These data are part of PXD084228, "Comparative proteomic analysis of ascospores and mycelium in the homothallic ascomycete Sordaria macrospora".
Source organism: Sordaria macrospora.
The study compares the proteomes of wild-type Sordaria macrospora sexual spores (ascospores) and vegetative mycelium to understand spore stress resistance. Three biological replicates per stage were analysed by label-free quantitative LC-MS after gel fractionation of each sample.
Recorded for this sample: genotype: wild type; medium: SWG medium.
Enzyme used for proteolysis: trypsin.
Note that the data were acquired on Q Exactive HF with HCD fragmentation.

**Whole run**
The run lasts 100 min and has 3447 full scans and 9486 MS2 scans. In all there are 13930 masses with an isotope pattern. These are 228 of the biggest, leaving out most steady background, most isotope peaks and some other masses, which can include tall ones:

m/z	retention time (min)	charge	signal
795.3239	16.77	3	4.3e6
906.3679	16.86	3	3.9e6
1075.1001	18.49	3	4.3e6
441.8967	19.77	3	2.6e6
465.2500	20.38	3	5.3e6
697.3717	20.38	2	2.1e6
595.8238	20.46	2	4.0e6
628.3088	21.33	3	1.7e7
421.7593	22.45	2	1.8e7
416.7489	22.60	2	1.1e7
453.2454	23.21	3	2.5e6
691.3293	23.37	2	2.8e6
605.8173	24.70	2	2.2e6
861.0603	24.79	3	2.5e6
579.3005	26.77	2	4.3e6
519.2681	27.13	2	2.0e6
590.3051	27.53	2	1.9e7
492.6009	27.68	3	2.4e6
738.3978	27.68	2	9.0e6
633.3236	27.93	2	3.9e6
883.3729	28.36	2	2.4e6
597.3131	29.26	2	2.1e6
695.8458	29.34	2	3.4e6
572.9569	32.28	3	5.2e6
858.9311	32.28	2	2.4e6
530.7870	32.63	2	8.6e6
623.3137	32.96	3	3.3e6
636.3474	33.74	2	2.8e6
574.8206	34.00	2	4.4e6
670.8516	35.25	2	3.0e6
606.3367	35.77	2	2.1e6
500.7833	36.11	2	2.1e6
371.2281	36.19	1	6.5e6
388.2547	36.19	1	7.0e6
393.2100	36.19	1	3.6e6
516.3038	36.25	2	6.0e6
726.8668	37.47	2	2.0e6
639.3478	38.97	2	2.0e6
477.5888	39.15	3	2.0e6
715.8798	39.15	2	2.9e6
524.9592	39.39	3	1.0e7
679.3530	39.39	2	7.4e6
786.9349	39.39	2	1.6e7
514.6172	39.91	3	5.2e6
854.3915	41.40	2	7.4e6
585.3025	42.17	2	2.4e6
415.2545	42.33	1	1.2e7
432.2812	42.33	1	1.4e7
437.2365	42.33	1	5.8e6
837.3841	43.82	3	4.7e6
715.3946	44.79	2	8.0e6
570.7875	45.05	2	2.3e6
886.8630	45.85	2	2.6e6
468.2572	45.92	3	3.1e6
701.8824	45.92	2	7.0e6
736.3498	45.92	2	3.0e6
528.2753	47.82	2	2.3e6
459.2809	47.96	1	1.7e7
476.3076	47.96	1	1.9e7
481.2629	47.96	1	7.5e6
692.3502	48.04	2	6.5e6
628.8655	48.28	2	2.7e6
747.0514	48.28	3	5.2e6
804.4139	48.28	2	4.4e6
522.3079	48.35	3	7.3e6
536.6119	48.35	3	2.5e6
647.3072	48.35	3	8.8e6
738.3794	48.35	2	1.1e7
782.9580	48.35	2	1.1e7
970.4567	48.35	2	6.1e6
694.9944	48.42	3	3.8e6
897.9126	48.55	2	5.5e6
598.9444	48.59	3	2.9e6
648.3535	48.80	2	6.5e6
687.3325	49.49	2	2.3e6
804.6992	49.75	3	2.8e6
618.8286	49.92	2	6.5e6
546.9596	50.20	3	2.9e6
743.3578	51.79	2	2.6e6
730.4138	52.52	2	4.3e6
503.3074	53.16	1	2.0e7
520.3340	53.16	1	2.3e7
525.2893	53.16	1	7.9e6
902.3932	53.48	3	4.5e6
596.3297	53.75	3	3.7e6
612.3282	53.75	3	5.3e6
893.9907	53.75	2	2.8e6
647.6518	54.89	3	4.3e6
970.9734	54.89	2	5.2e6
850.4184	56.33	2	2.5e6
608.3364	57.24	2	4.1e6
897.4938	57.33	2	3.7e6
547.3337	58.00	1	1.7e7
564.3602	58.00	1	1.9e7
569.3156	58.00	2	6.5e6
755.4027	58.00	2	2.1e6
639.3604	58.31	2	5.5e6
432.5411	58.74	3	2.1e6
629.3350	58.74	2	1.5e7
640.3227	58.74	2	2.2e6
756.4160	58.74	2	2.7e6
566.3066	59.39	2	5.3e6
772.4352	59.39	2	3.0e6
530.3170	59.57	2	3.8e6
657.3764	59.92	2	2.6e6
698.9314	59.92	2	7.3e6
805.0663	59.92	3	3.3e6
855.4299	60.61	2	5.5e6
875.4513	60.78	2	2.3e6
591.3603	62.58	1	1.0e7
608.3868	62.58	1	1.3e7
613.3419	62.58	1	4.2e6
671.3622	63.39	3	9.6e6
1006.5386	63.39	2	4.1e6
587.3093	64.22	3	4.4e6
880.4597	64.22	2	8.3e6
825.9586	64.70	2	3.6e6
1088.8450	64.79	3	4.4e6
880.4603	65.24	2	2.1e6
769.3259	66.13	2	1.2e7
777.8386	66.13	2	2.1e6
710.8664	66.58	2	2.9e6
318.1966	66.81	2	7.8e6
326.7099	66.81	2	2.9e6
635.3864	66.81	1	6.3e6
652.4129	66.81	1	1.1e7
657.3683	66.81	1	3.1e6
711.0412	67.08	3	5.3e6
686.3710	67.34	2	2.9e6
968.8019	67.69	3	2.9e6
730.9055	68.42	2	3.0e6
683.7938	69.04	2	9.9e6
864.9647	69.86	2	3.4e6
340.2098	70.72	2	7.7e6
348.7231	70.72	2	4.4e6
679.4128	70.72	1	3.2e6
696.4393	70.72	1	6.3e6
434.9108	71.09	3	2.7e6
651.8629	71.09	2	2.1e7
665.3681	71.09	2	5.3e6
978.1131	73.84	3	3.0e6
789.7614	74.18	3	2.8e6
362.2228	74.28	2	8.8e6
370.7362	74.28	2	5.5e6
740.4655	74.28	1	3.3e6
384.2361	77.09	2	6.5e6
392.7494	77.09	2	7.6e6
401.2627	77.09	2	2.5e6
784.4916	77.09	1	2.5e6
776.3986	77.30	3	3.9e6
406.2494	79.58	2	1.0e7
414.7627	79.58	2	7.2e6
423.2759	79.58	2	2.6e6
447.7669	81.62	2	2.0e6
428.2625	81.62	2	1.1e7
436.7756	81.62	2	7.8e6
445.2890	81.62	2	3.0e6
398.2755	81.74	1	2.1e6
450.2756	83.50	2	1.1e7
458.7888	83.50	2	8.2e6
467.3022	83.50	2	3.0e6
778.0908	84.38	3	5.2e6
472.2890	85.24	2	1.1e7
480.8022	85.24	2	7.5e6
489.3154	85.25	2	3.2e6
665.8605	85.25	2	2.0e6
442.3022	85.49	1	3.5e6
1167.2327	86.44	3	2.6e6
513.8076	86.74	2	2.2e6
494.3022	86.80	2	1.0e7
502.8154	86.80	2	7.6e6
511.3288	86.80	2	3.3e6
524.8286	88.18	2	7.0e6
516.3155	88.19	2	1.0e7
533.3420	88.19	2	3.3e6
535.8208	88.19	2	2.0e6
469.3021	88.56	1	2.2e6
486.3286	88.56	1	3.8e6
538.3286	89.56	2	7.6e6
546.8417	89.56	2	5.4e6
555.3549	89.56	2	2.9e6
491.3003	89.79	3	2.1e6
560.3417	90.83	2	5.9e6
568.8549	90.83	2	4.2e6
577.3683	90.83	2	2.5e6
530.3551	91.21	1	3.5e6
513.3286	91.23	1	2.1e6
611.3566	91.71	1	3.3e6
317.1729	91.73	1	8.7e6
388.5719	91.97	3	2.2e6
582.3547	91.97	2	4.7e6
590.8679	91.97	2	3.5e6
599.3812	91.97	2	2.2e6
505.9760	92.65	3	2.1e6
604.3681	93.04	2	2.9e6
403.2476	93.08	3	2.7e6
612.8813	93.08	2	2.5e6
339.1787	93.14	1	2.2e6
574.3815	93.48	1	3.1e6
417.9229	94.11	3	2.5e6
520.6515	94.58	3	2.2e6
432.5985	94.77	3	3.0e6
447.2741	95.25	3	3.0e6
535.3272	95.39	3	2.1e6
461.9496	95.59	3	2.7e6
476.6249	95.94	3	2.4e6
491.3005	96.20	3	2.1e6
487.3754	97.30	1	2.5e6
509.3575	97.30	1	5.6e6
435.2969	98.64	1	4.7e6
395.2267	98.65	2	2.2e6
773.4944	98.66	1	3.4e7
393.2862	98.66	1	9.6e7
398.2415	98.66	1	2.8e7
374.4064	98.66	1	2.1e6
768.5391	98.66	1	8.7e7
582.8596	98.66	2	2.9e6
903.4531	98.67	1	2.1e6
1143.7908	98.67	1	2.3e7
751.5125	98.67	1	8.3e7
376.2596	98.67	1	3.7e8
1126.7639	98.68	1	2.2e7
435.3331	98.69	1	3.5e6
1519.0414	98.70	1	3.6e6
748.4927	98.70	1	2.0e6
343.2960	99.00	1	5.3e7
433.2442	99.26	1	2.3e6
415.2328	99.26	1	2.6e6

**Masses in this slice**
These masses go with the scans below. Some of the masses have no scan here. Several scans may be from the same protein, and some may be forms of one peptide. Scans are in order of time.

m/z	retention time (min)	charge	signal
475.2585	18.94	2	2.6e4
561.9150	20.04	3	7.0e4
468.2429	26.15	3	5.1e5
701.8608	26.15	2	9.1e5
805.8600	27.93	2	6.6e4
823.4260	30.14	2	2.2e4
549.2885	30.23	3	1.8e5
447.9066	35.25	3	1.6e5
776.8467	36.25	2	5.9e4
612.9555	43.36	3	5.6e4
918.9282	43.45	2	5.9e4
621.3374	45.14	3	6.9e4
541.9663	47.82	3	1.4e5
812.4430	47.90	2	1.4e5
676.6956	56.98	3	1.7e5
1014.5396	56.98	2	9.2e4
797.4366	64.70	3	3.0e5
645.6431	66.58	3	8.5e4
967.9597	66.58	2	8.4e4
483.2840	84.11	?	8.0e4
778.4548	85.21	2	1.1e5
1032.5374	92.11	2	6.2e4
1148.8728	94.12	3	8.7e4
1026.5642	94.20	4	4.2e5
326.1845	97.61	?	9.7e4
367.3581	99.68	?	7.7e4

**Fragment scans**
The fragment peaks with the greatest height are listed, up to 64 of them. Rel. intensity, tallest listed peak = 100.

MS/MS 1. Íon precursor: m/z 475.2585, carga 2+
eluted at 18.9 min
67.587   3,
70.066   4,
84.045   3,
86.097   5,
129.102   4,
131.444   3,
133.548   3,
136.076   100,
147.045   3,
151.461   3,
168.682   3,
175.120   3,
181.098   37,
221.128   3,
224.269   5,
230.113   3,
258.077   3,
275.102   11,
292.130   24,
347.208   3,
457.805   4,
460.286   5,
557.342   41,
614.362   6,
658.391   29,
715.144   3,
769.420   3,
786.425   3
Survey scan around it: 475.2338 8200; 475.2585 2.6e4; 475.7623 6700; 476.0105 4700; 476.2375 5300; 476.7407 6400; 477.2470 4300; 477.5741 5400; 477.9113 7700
Ion assignments:
mz,ion
136.08,imm(Y)
557.34,y5+
658.39,y6+
292.13,b2+
275.10,b2-NH3+
86.10,imm(L/I)
460.29,y4+
70.07,imm(P)
347.21,y3+
84.05,imm(Q-NH3)
769.42,y7-NH3+
230.11,int. QT
175.12,y1+
Best hit: YQTPLATR
Probability correct: 99%
Not ruled out: none found

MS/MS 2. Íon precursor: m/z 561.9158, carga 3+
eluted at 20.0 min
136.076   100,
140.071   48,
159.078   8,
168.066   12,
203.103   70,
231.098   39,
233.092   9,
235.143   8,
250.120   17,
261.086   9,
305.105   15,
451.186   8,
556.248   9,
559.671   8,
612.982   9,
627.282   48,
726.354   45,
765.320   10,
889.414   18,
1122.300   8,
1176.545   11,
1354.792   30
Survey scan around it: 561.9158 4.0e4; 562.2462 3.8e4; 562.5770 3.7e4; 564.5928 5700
Ion assignments:
mz,ion
136.08,imm(Y)
203.10,a2+
627.28,y5+
726.35,y6+
231.10,b2+
889.41,y7+
556.25,y4+
159.08,int. SA
451.19,int. YSAE
Best hit: TENYSAEYVAERDH
Probability correct: 90%
Not ruled out: none found

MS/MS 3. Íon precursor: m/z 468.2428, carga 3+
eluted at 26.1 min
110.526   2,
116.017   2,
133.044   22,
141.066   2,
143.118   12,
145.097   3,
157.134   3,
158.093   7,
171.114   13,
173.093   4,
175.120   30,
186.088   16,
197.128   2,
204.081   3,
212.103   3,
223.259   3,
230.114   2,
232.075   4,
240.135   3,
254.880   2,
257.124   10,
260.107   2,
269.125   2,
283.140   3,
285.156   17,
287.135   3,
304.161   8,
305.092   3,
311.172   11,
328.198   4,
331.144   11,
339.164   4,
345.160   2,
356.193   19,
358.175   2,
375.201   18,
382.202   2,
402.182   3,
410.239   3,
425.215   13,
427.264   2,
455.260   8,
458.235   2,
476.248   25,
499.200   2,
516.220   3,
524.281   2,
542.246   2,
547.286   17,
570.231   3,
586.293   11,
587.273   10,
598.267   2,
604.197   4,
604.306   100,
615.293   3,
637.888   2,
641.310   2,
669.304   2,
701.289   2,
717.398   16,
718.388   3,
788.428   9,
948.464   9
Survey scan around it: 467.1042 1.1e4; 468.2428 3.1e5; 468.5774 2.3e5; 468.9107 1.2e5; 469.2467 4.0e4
Ion assignments:
mz,ion
604.31,y6+
175.12,y1+
476.25,y4+
133.04,imm(C(cam))
356.19,b4+
375.20,y3+
285.16,b3+
547.29,y5+
717.40,y7+
186.09,int. AN
171.11,b2+
143.12,a2+
331.14,int. AVC[+57.0215]
586.29,y6-H2O+
257.12,int. ANA
587.27,y6-NH3+
788.43,y8+
948.46,y9+
455.26,b5+
304.16,y2+
158.09,y1-NH3+
173.09,int. AT
232.08,int. C[+57.0215]A
339.16,b4-NH3+
328.20,a4+
145.10,int. AT-CO
287.14,y2-NH3+
204.08,int. C[+57.0215]A-CO
402.18,int. AVC[+57.0215]A
615.29,b6+
598.27,b6-NH3+
358.18,y3-NH3+
669.30,b7-NH3+
260.11,int. VC[+57.0215]
230.11,y4-NH3++
345.16,int. C[+57.0215]AL
427.26,a5+
458.24,y4-H2O+
Best hit: VANAVC[+57.0215]ALGATAER
Probability correct: 99%
Not ruled out: none found

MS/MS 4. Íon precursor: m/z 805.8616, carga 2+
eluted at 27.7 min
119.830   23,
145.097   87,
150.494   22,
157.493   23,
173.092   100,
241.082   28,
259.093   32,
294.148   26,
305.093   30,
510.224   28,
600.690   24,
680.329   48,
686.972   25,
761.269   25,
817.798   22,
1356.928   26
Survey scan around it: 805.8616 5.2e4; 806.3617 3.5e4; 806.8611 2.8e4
Ion assignments:
mz,ion
173.09,b2+
145.10,a2+
680.33,y6+
259.09,int. EE
510.22,y4+
241.08,int. EE-H2O
294.15,y2+
Best hit: TAEEEEELGLTDM[+15.9949]K
Probability correct: 90%
Not ruled out: none found

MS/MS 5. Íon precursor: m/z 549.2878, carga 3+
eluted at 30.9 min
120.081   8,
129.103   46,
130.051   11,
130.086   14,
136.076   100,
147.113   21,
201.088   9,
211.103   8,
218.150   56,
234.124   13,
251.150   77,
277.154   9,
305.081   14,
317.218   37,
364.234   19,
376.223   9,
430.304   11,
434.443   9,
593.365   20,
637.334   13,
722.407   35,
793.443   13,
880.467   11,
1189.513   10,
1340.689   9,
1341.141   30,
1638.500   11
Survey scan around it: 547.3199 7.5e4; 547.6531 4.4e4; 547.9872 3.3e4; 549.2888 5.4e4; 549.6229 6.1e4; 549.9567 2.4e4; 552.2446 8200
Ion assignments:
mz,ion
136.08,imm(Y)
251.15,b2+
218.15,y2+
129.10,y1-H2O+
317.22,y3+
722.41,y6+
147.11,y1+
593.37,y5+
364.23,b3+
130.09,y1-NH3+
793.44,y7+
637.33,b6+
880.47,y8+
430.30,y4+
376.22,int. YIV
201.09,int. AE
277.15,int. YI
Best hit: LHLGSEESAEYIVAK
Probability correct: 99%
Not ruled out: none found

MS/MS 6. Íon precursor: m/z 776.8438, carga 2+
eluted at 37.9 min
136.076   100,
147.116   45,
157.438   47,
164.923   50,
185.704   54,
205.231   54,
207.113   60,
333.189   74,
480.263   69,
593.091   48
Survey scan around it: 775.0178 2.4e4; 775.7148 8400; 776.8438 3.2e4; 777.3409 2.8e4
Ion assignments:
mz,ion
136.08,imm(Y)
333.19,y3+
480.26,y4+
207.11,a2+
Best hit: YASQEM[+15.9949]M[+15.9949]SIFSAR
Probability correct: 60%
Not ruled out: none found

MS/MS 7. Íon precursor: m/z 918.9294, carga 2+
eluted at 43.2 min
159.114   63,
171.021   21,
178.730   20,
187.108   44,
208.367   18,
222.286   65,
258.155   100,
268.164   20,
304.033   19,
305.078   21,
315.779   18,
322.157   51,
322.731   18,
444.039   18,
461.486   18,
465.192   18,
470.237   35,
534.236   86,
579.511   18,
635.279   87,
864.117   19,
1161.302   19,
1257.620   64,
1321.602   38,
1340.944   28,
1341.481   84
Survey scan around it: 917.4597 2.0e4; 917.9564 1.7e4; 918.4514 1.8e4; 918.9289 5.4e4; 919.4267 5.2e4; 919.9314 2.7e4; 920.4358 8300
Ion assignments:
mz,ion
258.16,y2-CH4SO+
635.28,y5+
534.24,y4+
1257.62,y12-CH4SO+
159.11,a2+
322.16,y2+
187.11,b2+
1321.60,y12+
470.24,y4-CH4SO+
268.16,b3-H2O+
Best hit: VSVDDPAGNSFITPDM[+15.9949]R
Probability correct: 90%
Not ruled out: none found

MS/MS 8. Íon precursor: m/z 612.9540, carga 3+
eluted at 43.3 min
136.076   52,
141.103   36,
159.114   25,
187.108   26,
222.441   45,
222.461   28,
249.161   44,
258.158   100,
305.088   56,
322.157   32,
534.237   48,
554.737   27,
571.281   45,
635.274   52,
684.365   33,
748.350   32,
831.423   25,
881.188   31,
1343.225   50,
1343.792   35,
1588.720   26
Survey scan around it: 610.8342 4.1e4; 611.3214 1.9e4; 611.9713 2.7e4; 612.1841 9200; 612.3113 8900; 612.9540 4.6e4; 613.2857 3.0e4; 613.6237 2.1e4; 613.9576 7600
The same neutral mass as scan 7, at another charge and at about the same time. Recurring here: scan 7's b2+, y2+, y4+ and y5+.
Ion assignments:
mz,ion
258.16,y2-CH4SO+
635.27,y5+
534.24,y4+
571.28,y5-CH4SO+
684.37,y6-CH4SO+
322.16,y2+
187.11,b2+
159.11,a2+
Best hit: VSVDDPAGNSFITPDM[+15.9949]R
Probability correct: 90%
Not ruled out: none found

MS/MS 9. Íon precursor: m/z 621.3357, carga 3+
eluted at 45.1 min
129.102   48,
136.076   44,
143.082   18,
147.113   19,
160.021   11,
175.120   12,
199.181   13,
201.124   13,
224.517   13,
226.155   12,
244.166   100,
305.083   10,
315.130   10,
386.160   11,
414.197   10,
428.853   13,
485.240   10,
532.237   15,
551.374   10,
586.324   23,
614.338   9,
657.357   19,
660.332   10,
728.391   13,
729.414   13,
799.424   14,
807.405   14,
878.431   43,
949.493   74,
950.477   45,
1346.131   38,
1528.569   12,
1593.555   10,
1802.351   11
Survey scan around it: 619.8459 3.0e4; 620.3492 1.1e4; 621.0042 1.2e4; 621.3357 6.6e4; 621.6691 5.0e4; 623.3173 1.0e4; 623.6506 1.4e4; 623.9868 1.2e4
Ion assignments: -
Best hit: not identified

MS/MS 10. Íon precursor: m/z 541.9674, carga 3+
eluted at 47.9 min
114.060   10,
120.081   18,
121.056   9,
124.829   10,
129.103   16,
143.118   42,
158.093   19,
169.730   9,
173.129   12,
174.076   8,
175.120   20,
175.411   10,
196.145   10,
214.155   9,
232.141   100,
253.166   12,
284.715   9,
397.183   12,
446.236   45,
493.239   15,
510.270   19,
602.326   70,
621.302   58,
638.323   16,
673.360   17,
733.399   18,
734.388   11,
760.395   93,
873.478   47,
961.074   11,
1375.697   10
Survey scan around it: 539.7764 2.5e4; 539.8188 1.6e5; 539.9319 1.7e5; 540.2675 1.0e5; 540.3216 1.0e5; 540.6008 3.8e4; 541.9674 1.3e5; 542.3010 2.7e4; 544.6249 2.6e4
Ion assignments:
mz,ion
232.14,y2+
760.40,y8+
602.33,y6+
621.30,b6-NH3+
873.48,y9+
446.24,y4+
175.12,y1+
510.27,b5+
158.09,y1-NH3+
733.40,b7-H2O+
673.36,y7+
638.32,b6+
493.24,b5-NH3+
397.18,int. GPNQ
734.39,b7-NH3+
214.16,a2+
Best hit: QLGPNQILSAGVVDGR
Probability correct: 99%
Not ruled out: none found

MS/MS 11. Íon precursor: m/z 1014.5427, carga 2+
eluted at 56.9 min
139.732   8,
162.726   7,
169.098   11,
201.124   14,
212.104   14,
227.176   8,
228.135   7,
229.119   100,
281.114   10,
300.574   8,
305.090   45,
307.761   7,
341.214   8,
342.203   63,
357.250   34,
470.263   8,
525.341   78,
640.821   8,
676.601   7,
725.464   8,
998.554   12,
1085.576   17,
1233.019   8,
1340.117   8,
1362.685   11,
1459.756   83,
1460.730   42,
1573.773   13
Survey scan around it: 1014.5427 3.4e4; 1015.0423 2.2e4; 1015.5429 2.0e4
Ion assignments:
mz,ion
229.12,b2+
1459.76,y14+
525.34,y5+
342.20,b3+
357.25,y3+
1085.58,y11+
201.12,a2+
212.10,int. NP
1573.77,y15+
998.55,y10+
1362.69,y13+
169.10,int. PA
470.26,int. ELLN
725.46,y7+
227.18,int. LL
228.14,int. LN
Best hit: VELLNPNYSGTDSIPAPIK
Probability correct: 99%
Not ruled out: none found

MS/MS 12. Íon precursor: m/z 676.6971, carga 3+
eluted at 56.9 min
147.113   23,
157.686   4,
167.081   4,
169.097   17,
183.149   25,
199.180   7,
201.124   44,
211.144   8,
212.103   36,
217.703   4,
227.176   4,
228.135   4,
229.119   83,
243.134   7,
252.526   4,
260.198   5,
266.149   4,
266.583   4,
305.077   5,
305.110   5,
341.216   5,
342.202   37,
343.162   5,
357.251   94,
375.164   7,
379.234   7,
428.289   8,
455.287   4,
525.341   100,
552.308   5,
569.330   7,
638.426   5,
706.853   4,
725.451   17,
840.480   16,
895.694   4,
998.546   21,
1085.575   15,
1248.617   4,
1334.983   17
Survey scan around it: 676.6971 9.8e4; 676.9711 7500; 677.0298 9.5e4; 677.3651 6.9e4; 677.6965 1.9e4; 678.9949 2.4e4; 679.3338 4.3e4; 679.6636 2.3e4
Same neutral mass as scan 11, in a different charge state and at about the same time. Shared peaks include that scan's b2+, b3+, y3+, y5+, y7+, y10+ and y11+.
Ion assignments:
mz,ion
525.34,y5+
357.25,y3+
229.12,b2+
201.12,a2+
342.20,b3+
212.10,int. NP
183.15,int. IP-CO
147.11,y1+
998.55,y10+
169.10,int. PA
725.45,y7+
840.48,y8+
1085.58,y11+
211.14,int. IP
428.29,y4+
375.16,int. PNY
199.18,int. LL-CO
569.33,b5+
379.23,int. IPAP
243.13,int. EL
552.31,b5-NH3+
341.22,int. LLN
638.43,y6+
260.20,y2+
455.29,b4+
266.15,int. PAP
227.18,int. LL
228.14,int. LN
Best hit: VELLNPNYSGTDSIPAPIK
Probability correct: 99%
Not ruled out: none found

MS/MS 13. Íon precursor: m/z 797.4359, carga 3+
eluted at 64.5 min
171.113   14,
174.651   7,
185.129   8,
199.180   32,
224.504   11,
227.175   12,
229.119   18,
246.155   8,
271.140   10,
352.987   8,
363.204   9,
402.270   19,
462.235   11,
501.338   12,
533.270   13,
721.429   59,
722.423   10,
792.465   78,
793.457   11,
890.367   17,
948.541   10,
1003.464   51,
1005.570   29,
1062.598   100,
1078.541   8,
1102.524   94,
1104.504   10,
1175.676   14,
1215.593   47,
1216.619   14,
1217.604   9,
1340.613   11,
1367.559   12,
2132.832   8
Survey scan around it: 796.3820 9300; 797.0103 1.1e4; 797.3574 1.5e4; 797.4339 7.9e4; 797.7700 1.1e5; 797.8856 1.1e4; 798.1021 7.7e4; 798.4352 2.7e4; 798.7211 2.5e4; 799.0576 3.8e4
Ion assignments: -
Best hit: not identified

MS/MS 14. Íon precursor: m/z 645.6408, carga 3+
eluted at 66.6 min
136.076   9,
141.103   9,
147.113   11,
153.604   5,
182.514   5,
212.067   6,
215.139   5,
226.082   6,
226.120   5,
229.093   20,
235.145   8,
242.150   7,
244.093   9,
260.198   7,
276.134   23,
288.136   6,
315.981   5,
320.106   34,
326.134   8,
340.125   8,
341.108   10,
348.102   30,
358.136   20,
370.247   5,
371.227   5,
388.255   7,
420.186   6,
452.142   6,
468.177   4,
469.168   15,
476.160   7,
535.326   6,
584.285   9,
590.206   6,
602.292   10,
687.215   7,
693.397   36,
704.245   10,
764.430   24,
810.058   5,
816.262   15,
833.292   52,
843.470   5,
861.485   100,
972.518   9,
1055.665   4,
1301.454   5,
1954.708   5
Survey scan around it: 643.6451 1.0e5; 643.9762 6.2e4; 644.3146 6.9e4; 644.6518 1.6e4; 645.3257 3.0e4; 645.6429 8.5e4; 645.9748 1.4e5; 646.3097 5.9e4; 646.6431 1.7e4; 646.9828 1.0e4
Ion assignments:
mz,ion
861.49,y8+
833.29,b7+
693.40,y6+
320.11,a3+
348.10,b3+
764.43,y7+
276.13,int. FQ
358.14,int. NNE
229.09,int. NN
816.26,b7-NH3+
147.11,y1+
602.29,int. PAGTFQ
704.25,b6+
972.52,y9-NH3+
244.09,int. NE
340.13,int. NNE-H2O
476.16,b4+
388.26,y3+
687.22,b6-NH3+
242.15,int. IQ
260.20,y2+
535.33,y4+
226.08,int. NE-H2O
590.21,b5+
226.12,int. QP
370.25,y3-H2O+
371.23,y3-NH3+
843.47,y8-H2O+
Best hit: C[+39.9949]GFQNNEIQPAGTFQLK
Probability correct: 70%
Not ruled out: none found

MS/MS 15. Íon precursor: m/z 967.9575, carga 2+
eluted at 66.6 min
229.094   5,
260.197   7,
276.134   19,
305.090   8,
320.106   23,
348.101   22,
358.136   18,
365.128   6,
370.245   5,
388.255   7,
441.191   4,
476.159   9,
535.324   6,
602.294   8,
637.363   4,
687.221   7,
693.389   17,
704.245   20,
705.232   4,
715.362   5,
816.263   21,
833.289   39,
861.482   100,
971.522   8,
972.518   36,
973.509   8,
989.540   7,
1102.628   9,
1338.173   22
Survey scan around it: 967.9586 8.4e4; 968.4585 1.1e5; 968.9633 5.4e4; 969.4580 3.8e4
Ion assignments:
mz,ion
861.48,y8+
833.29,b7+
972.52,y9-NH3+
320.11,a3+
348.10,b3+
816.26,b7-NH3+
704.25,b6+
276.13,int. FQ
358.14,int. NNE
693.39,y6+
476.16,b4+
1102.63,y10+
602.29,int. PAGTFQ
971.52,y9-H2O+
989.54,y9+
687.22,b6-NH3+
260.20,y2+
388.26,y3+
535.32,y4+
370.25,y3-H2O+
229.09,int. NN
Best hit: C[+39.9949]GFQNNEIQPAGTFQLK
Probability correct: 70%
Not ruled out: none found

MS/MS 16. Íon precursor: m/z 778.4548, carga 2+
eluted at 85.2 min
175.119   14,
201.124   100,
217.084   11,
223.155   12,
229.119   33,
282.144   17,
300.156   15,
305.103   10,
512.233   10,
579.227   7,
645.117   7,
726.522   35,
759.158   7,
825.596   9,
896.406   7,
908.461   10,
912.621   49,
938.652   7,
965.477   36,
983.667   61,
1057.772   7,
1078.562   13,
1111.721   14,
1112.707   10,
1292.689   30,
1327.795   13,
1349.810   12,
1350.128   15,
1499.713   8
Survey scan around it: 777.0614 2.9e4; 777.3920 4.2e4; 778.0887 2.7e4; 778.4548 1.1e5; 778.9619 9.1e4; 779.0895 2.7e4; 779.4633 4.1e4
Ion assignments:
mz,ion
201.12,a2+
983.67,y9+
912.62,y8+
726.52,y6+
229.12,b2+
1111.72,y10+
175.12,y1+
1327.80,y12+
217.08,int. DT
825.60,y7+
Best hit: DIDTQASVIVLLLR
Probability correct: 99%
Not ruled out: none found

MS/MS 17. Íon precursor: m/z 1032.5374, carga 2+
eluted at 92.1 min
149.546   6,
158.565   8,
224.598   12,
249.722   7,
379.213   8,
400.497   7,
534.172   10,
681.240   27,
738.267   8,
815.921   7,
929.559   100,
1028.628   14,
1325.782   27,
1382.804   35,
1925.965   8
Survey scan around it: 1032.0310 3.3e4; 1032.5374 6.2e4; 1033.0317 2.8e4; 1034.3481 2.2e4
Ion assignments:
mz,ion
929.56,y8+
1382.80,y13+
1325.78,y12+
1028.63,y9+
379.21,y3+
Best hit: C[+57.0215]IM[+15.9949]NFGPSLVPLLQVGFR
Probability correct: 90%
Not ruled out: none found

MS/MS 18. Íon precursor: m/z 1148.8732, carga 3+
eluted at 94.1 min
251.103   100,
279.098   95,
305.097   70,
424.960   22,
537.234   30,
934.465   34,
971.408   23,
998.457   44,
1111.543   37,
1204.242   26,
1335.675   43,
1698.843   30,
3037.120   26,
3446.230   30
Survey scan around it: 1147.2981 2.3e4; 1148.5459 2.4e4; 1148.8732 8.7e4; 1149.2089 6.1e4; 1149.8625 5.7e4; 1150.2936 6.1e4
Ion assignments:
mz,ion
251.10,a2+
279.10,b2+
998.46,y8+
1111.54,y9+
934.47,y8-CH4SO+
537.23,y4+
Best hit: DYLPAGDSEGPEGNLQDSINFILTNFVEM[+15.9949]NK picked at isotope +1
Probability correct: 45%
Not ruled out: DYLPAGDSEGPEGNLQDSIN[+0.9840]FILTNFVEM[+15.9949]NK [5%]; DYLPAGDSEGPEGN[+0.9840]LQDSINFILTNFVEM[+15.9949]NK [5%]
Deamidation and a 13C precursor both add about 1 Da.

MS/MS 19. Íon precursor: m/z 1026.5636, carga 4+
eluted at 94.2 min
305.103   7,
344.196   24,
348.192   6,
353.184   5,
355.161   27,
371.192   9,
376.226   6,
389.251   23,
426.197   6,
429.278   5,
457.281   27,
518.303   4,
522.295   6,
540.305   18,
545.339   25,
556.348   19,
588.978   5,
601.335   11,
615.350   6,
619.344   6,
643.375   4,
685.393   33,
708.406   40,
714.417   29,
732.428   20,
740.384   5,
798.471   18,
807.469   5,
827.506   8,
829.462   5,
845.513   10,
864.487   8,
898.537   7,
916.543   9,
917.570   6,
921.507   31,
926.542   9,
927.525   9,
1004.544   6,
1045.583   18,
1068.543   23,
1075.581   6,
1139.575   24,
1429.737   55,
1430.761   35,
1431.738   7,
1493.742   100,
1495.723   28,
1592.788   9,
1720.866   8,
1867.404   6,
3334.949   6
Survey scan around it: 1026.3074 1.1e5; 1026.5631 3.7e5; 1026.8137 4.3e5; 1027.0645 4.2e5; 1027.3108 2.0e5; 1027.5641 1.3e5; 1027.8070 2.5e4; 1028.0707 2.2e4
Ion assignments:
mz,ion
1493.74,y14+
1429.74,y14-CH4SO+
708.41,y6+
685.39,int. PVFLVE
921.51,y9+
714.42,b7-H2O+
355.16,int. PEQ
457.28,int. PVFL
545.34,y5+
344.20,int. PVF
1139.58,y11+
389.25,y3+
1068.54,y10+
732.43,b7+
556.35,int. PVFLV
1045.58,b10+
540.31,int. PSLLE
601.34,b6-H2O+
845.51,b8+
371.19,int. EIQ
1592.79,y15+
916.54,b9+
864.49,y8+
827.51,b8-H2O+
1720.87,y16+
898.54,b9-H2O+
619.34,b6+
426.20,int. PEQA
1004.54,y10-CH4SO+
348.19,int. LYA
376.23,b3+
1075.58,y11-CH4SO+
353.18,int. EIQ-H2O
807.47,y7+
518.30,b5+
Best hit: VLYAATLLAEPSLLEPVFLVEIQVPEQAM[+15.9949]GGVYGVLTR picked at isotope +1
Probability correct: 90%
Not ruled out: none found

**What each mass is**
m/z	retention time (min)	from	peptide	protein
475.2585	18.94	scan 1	YQTPLATR	Adenylosuccinate lyase (A0A8S8ZNG2)
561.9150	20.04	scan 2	TENYSAEYVAERDH	Zinc finger ZPR1-type domain-containing protein (A0A8S8ZHM8)
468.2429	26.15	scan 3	VANAVC[+57.0215]ALGATAER	Adenylosuccinate lyase (A0A8S8ZNG2)
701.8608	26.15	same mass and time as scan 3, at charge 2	VANAVC[+57.0215]ALGATAER	Adenylosuccinate lyase (A0A8S8ZNG2)
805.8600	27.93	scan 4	TAEEEEELGLTDM[+15.9949]K	Zinc finger ZPR1-type domain-containing protein (A0A8S8ZHM8)
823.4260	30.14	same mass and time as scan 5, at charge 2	LHLGSEESAEYIVAK	PCI domain-containing protein (A0A8S9A1V5)
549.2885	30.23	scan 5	LHLGSEESAEYIVAK	PCI domain-containing protein (A0A8S9A1V5)
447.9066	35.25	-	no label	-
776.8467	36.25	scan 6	YASQEM[+15.9949]M[+15.9949]SIFSAR (uncertain)	Adenylosuccinate lyase (A0A8S8ZNG2), if the peptide is right
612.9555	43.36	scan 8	VSVDDPAGNSFITPDM[+15.9949]R	Zinc finger ZPR1-type domain-containing protein (A0A8S8ZHM8)
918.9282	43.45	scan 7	VSVDDPAGNSFITPDM[+15.9949]R	Zinc finger ZPR1-type domain-containing protein (A0A8S8ZHM8)
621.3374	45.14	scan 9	no label	-
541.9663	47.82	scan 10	QLGPNQILSAGVVDGR	5-methyltetrahydropteroyltriglutamate--homocysteine S-methyltransferase (A0A8S8ZWH3)
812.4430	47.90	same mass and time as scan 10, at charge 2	QLGPNQILSAGVVDGR	5-methyltetrahydropteroyltriglutamate--homocysteine S-methyltransferase (A0A8S8ZWH3)
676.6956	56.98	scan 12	VELLNPNYSGTDSIPAPIK	Hsp90 chaperone protein kinase-targeting subunit (A0A8S8ZTC9)
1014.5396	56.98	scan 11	VELLNPNYSGTDSIPAPIK	Hsp90 chaperone protein kinase-targeting subunit (A0A8S8ZTC9)
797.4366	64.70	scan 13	no label	-
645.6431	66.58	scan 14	C[+39.9949]GFQNNEIQPAGTFQLK (uncertain)	Zinc finger ZPR1-type domain-containing protein (A0A8S8ZHM8), if the peptide is right
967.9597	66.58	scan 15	C[+39.9949]GFQNNEIQPAGTFQLK (uncertain)	Zinc finger ZPR1-type domain-containing protein (A0A8S8ZHM8), if the peptide is right
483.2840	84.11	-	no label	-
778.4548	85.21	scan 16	DIDTQASVIVLLLR	PCI domain-containing protein (A0A8S9A1V5)
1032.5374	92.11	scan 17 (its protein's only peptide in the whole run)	C[+57.0215]IM[+15.9949]NFGPSLVPLLQVGFR	Glycosyl transferase family 1 domain-containing protein (A0A8S8ZNX9) (rests on one peptide)
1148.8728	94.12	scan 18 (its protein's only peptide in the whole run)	DYLPAGDSEGPEGNLQDSINFILTNFVEM[+15.9949]NK picked at isotope +1 (only a guess)	Vacuolar protein sorting-associated protein 35 (A0A8S8ZM29), if the peptide is right (rests on one peptide)
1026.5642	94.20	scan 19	VLYAATLLAEPSLLEPVFLVEIQVPEQAM[+15.9949]GGVYGVLTR picked at isotope +1	Elongation factor 2 (A0A8S9A7J5)
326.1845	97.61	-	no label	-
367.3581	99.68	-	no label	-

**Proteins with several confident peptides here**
- Scans 1 and 3: 2 peptides of Adenylosuccinate lyase (SMACR_05360, A0A8S8ZNG2). These scans cover residues 7-14 and 230-243 of its 465 residues. Scan 6 may belong here too.
- Scans 2, 4, 7 and 8: 3 peptides of Zinc finger ZPR1-type domain-containing protein (SMACR_06257, A0A8S8ZHM8). These scans cover residues 262-278 and 514-541 of its 541 residues. Scans 14 and 15 may belong here too.
- Scans 5 and 16: 2 peptides of PCI domain-containing protein (SMACR_03664, A0A8S9A1V5). These scans cover residues 257-270 and 441-455 of its 554 residues.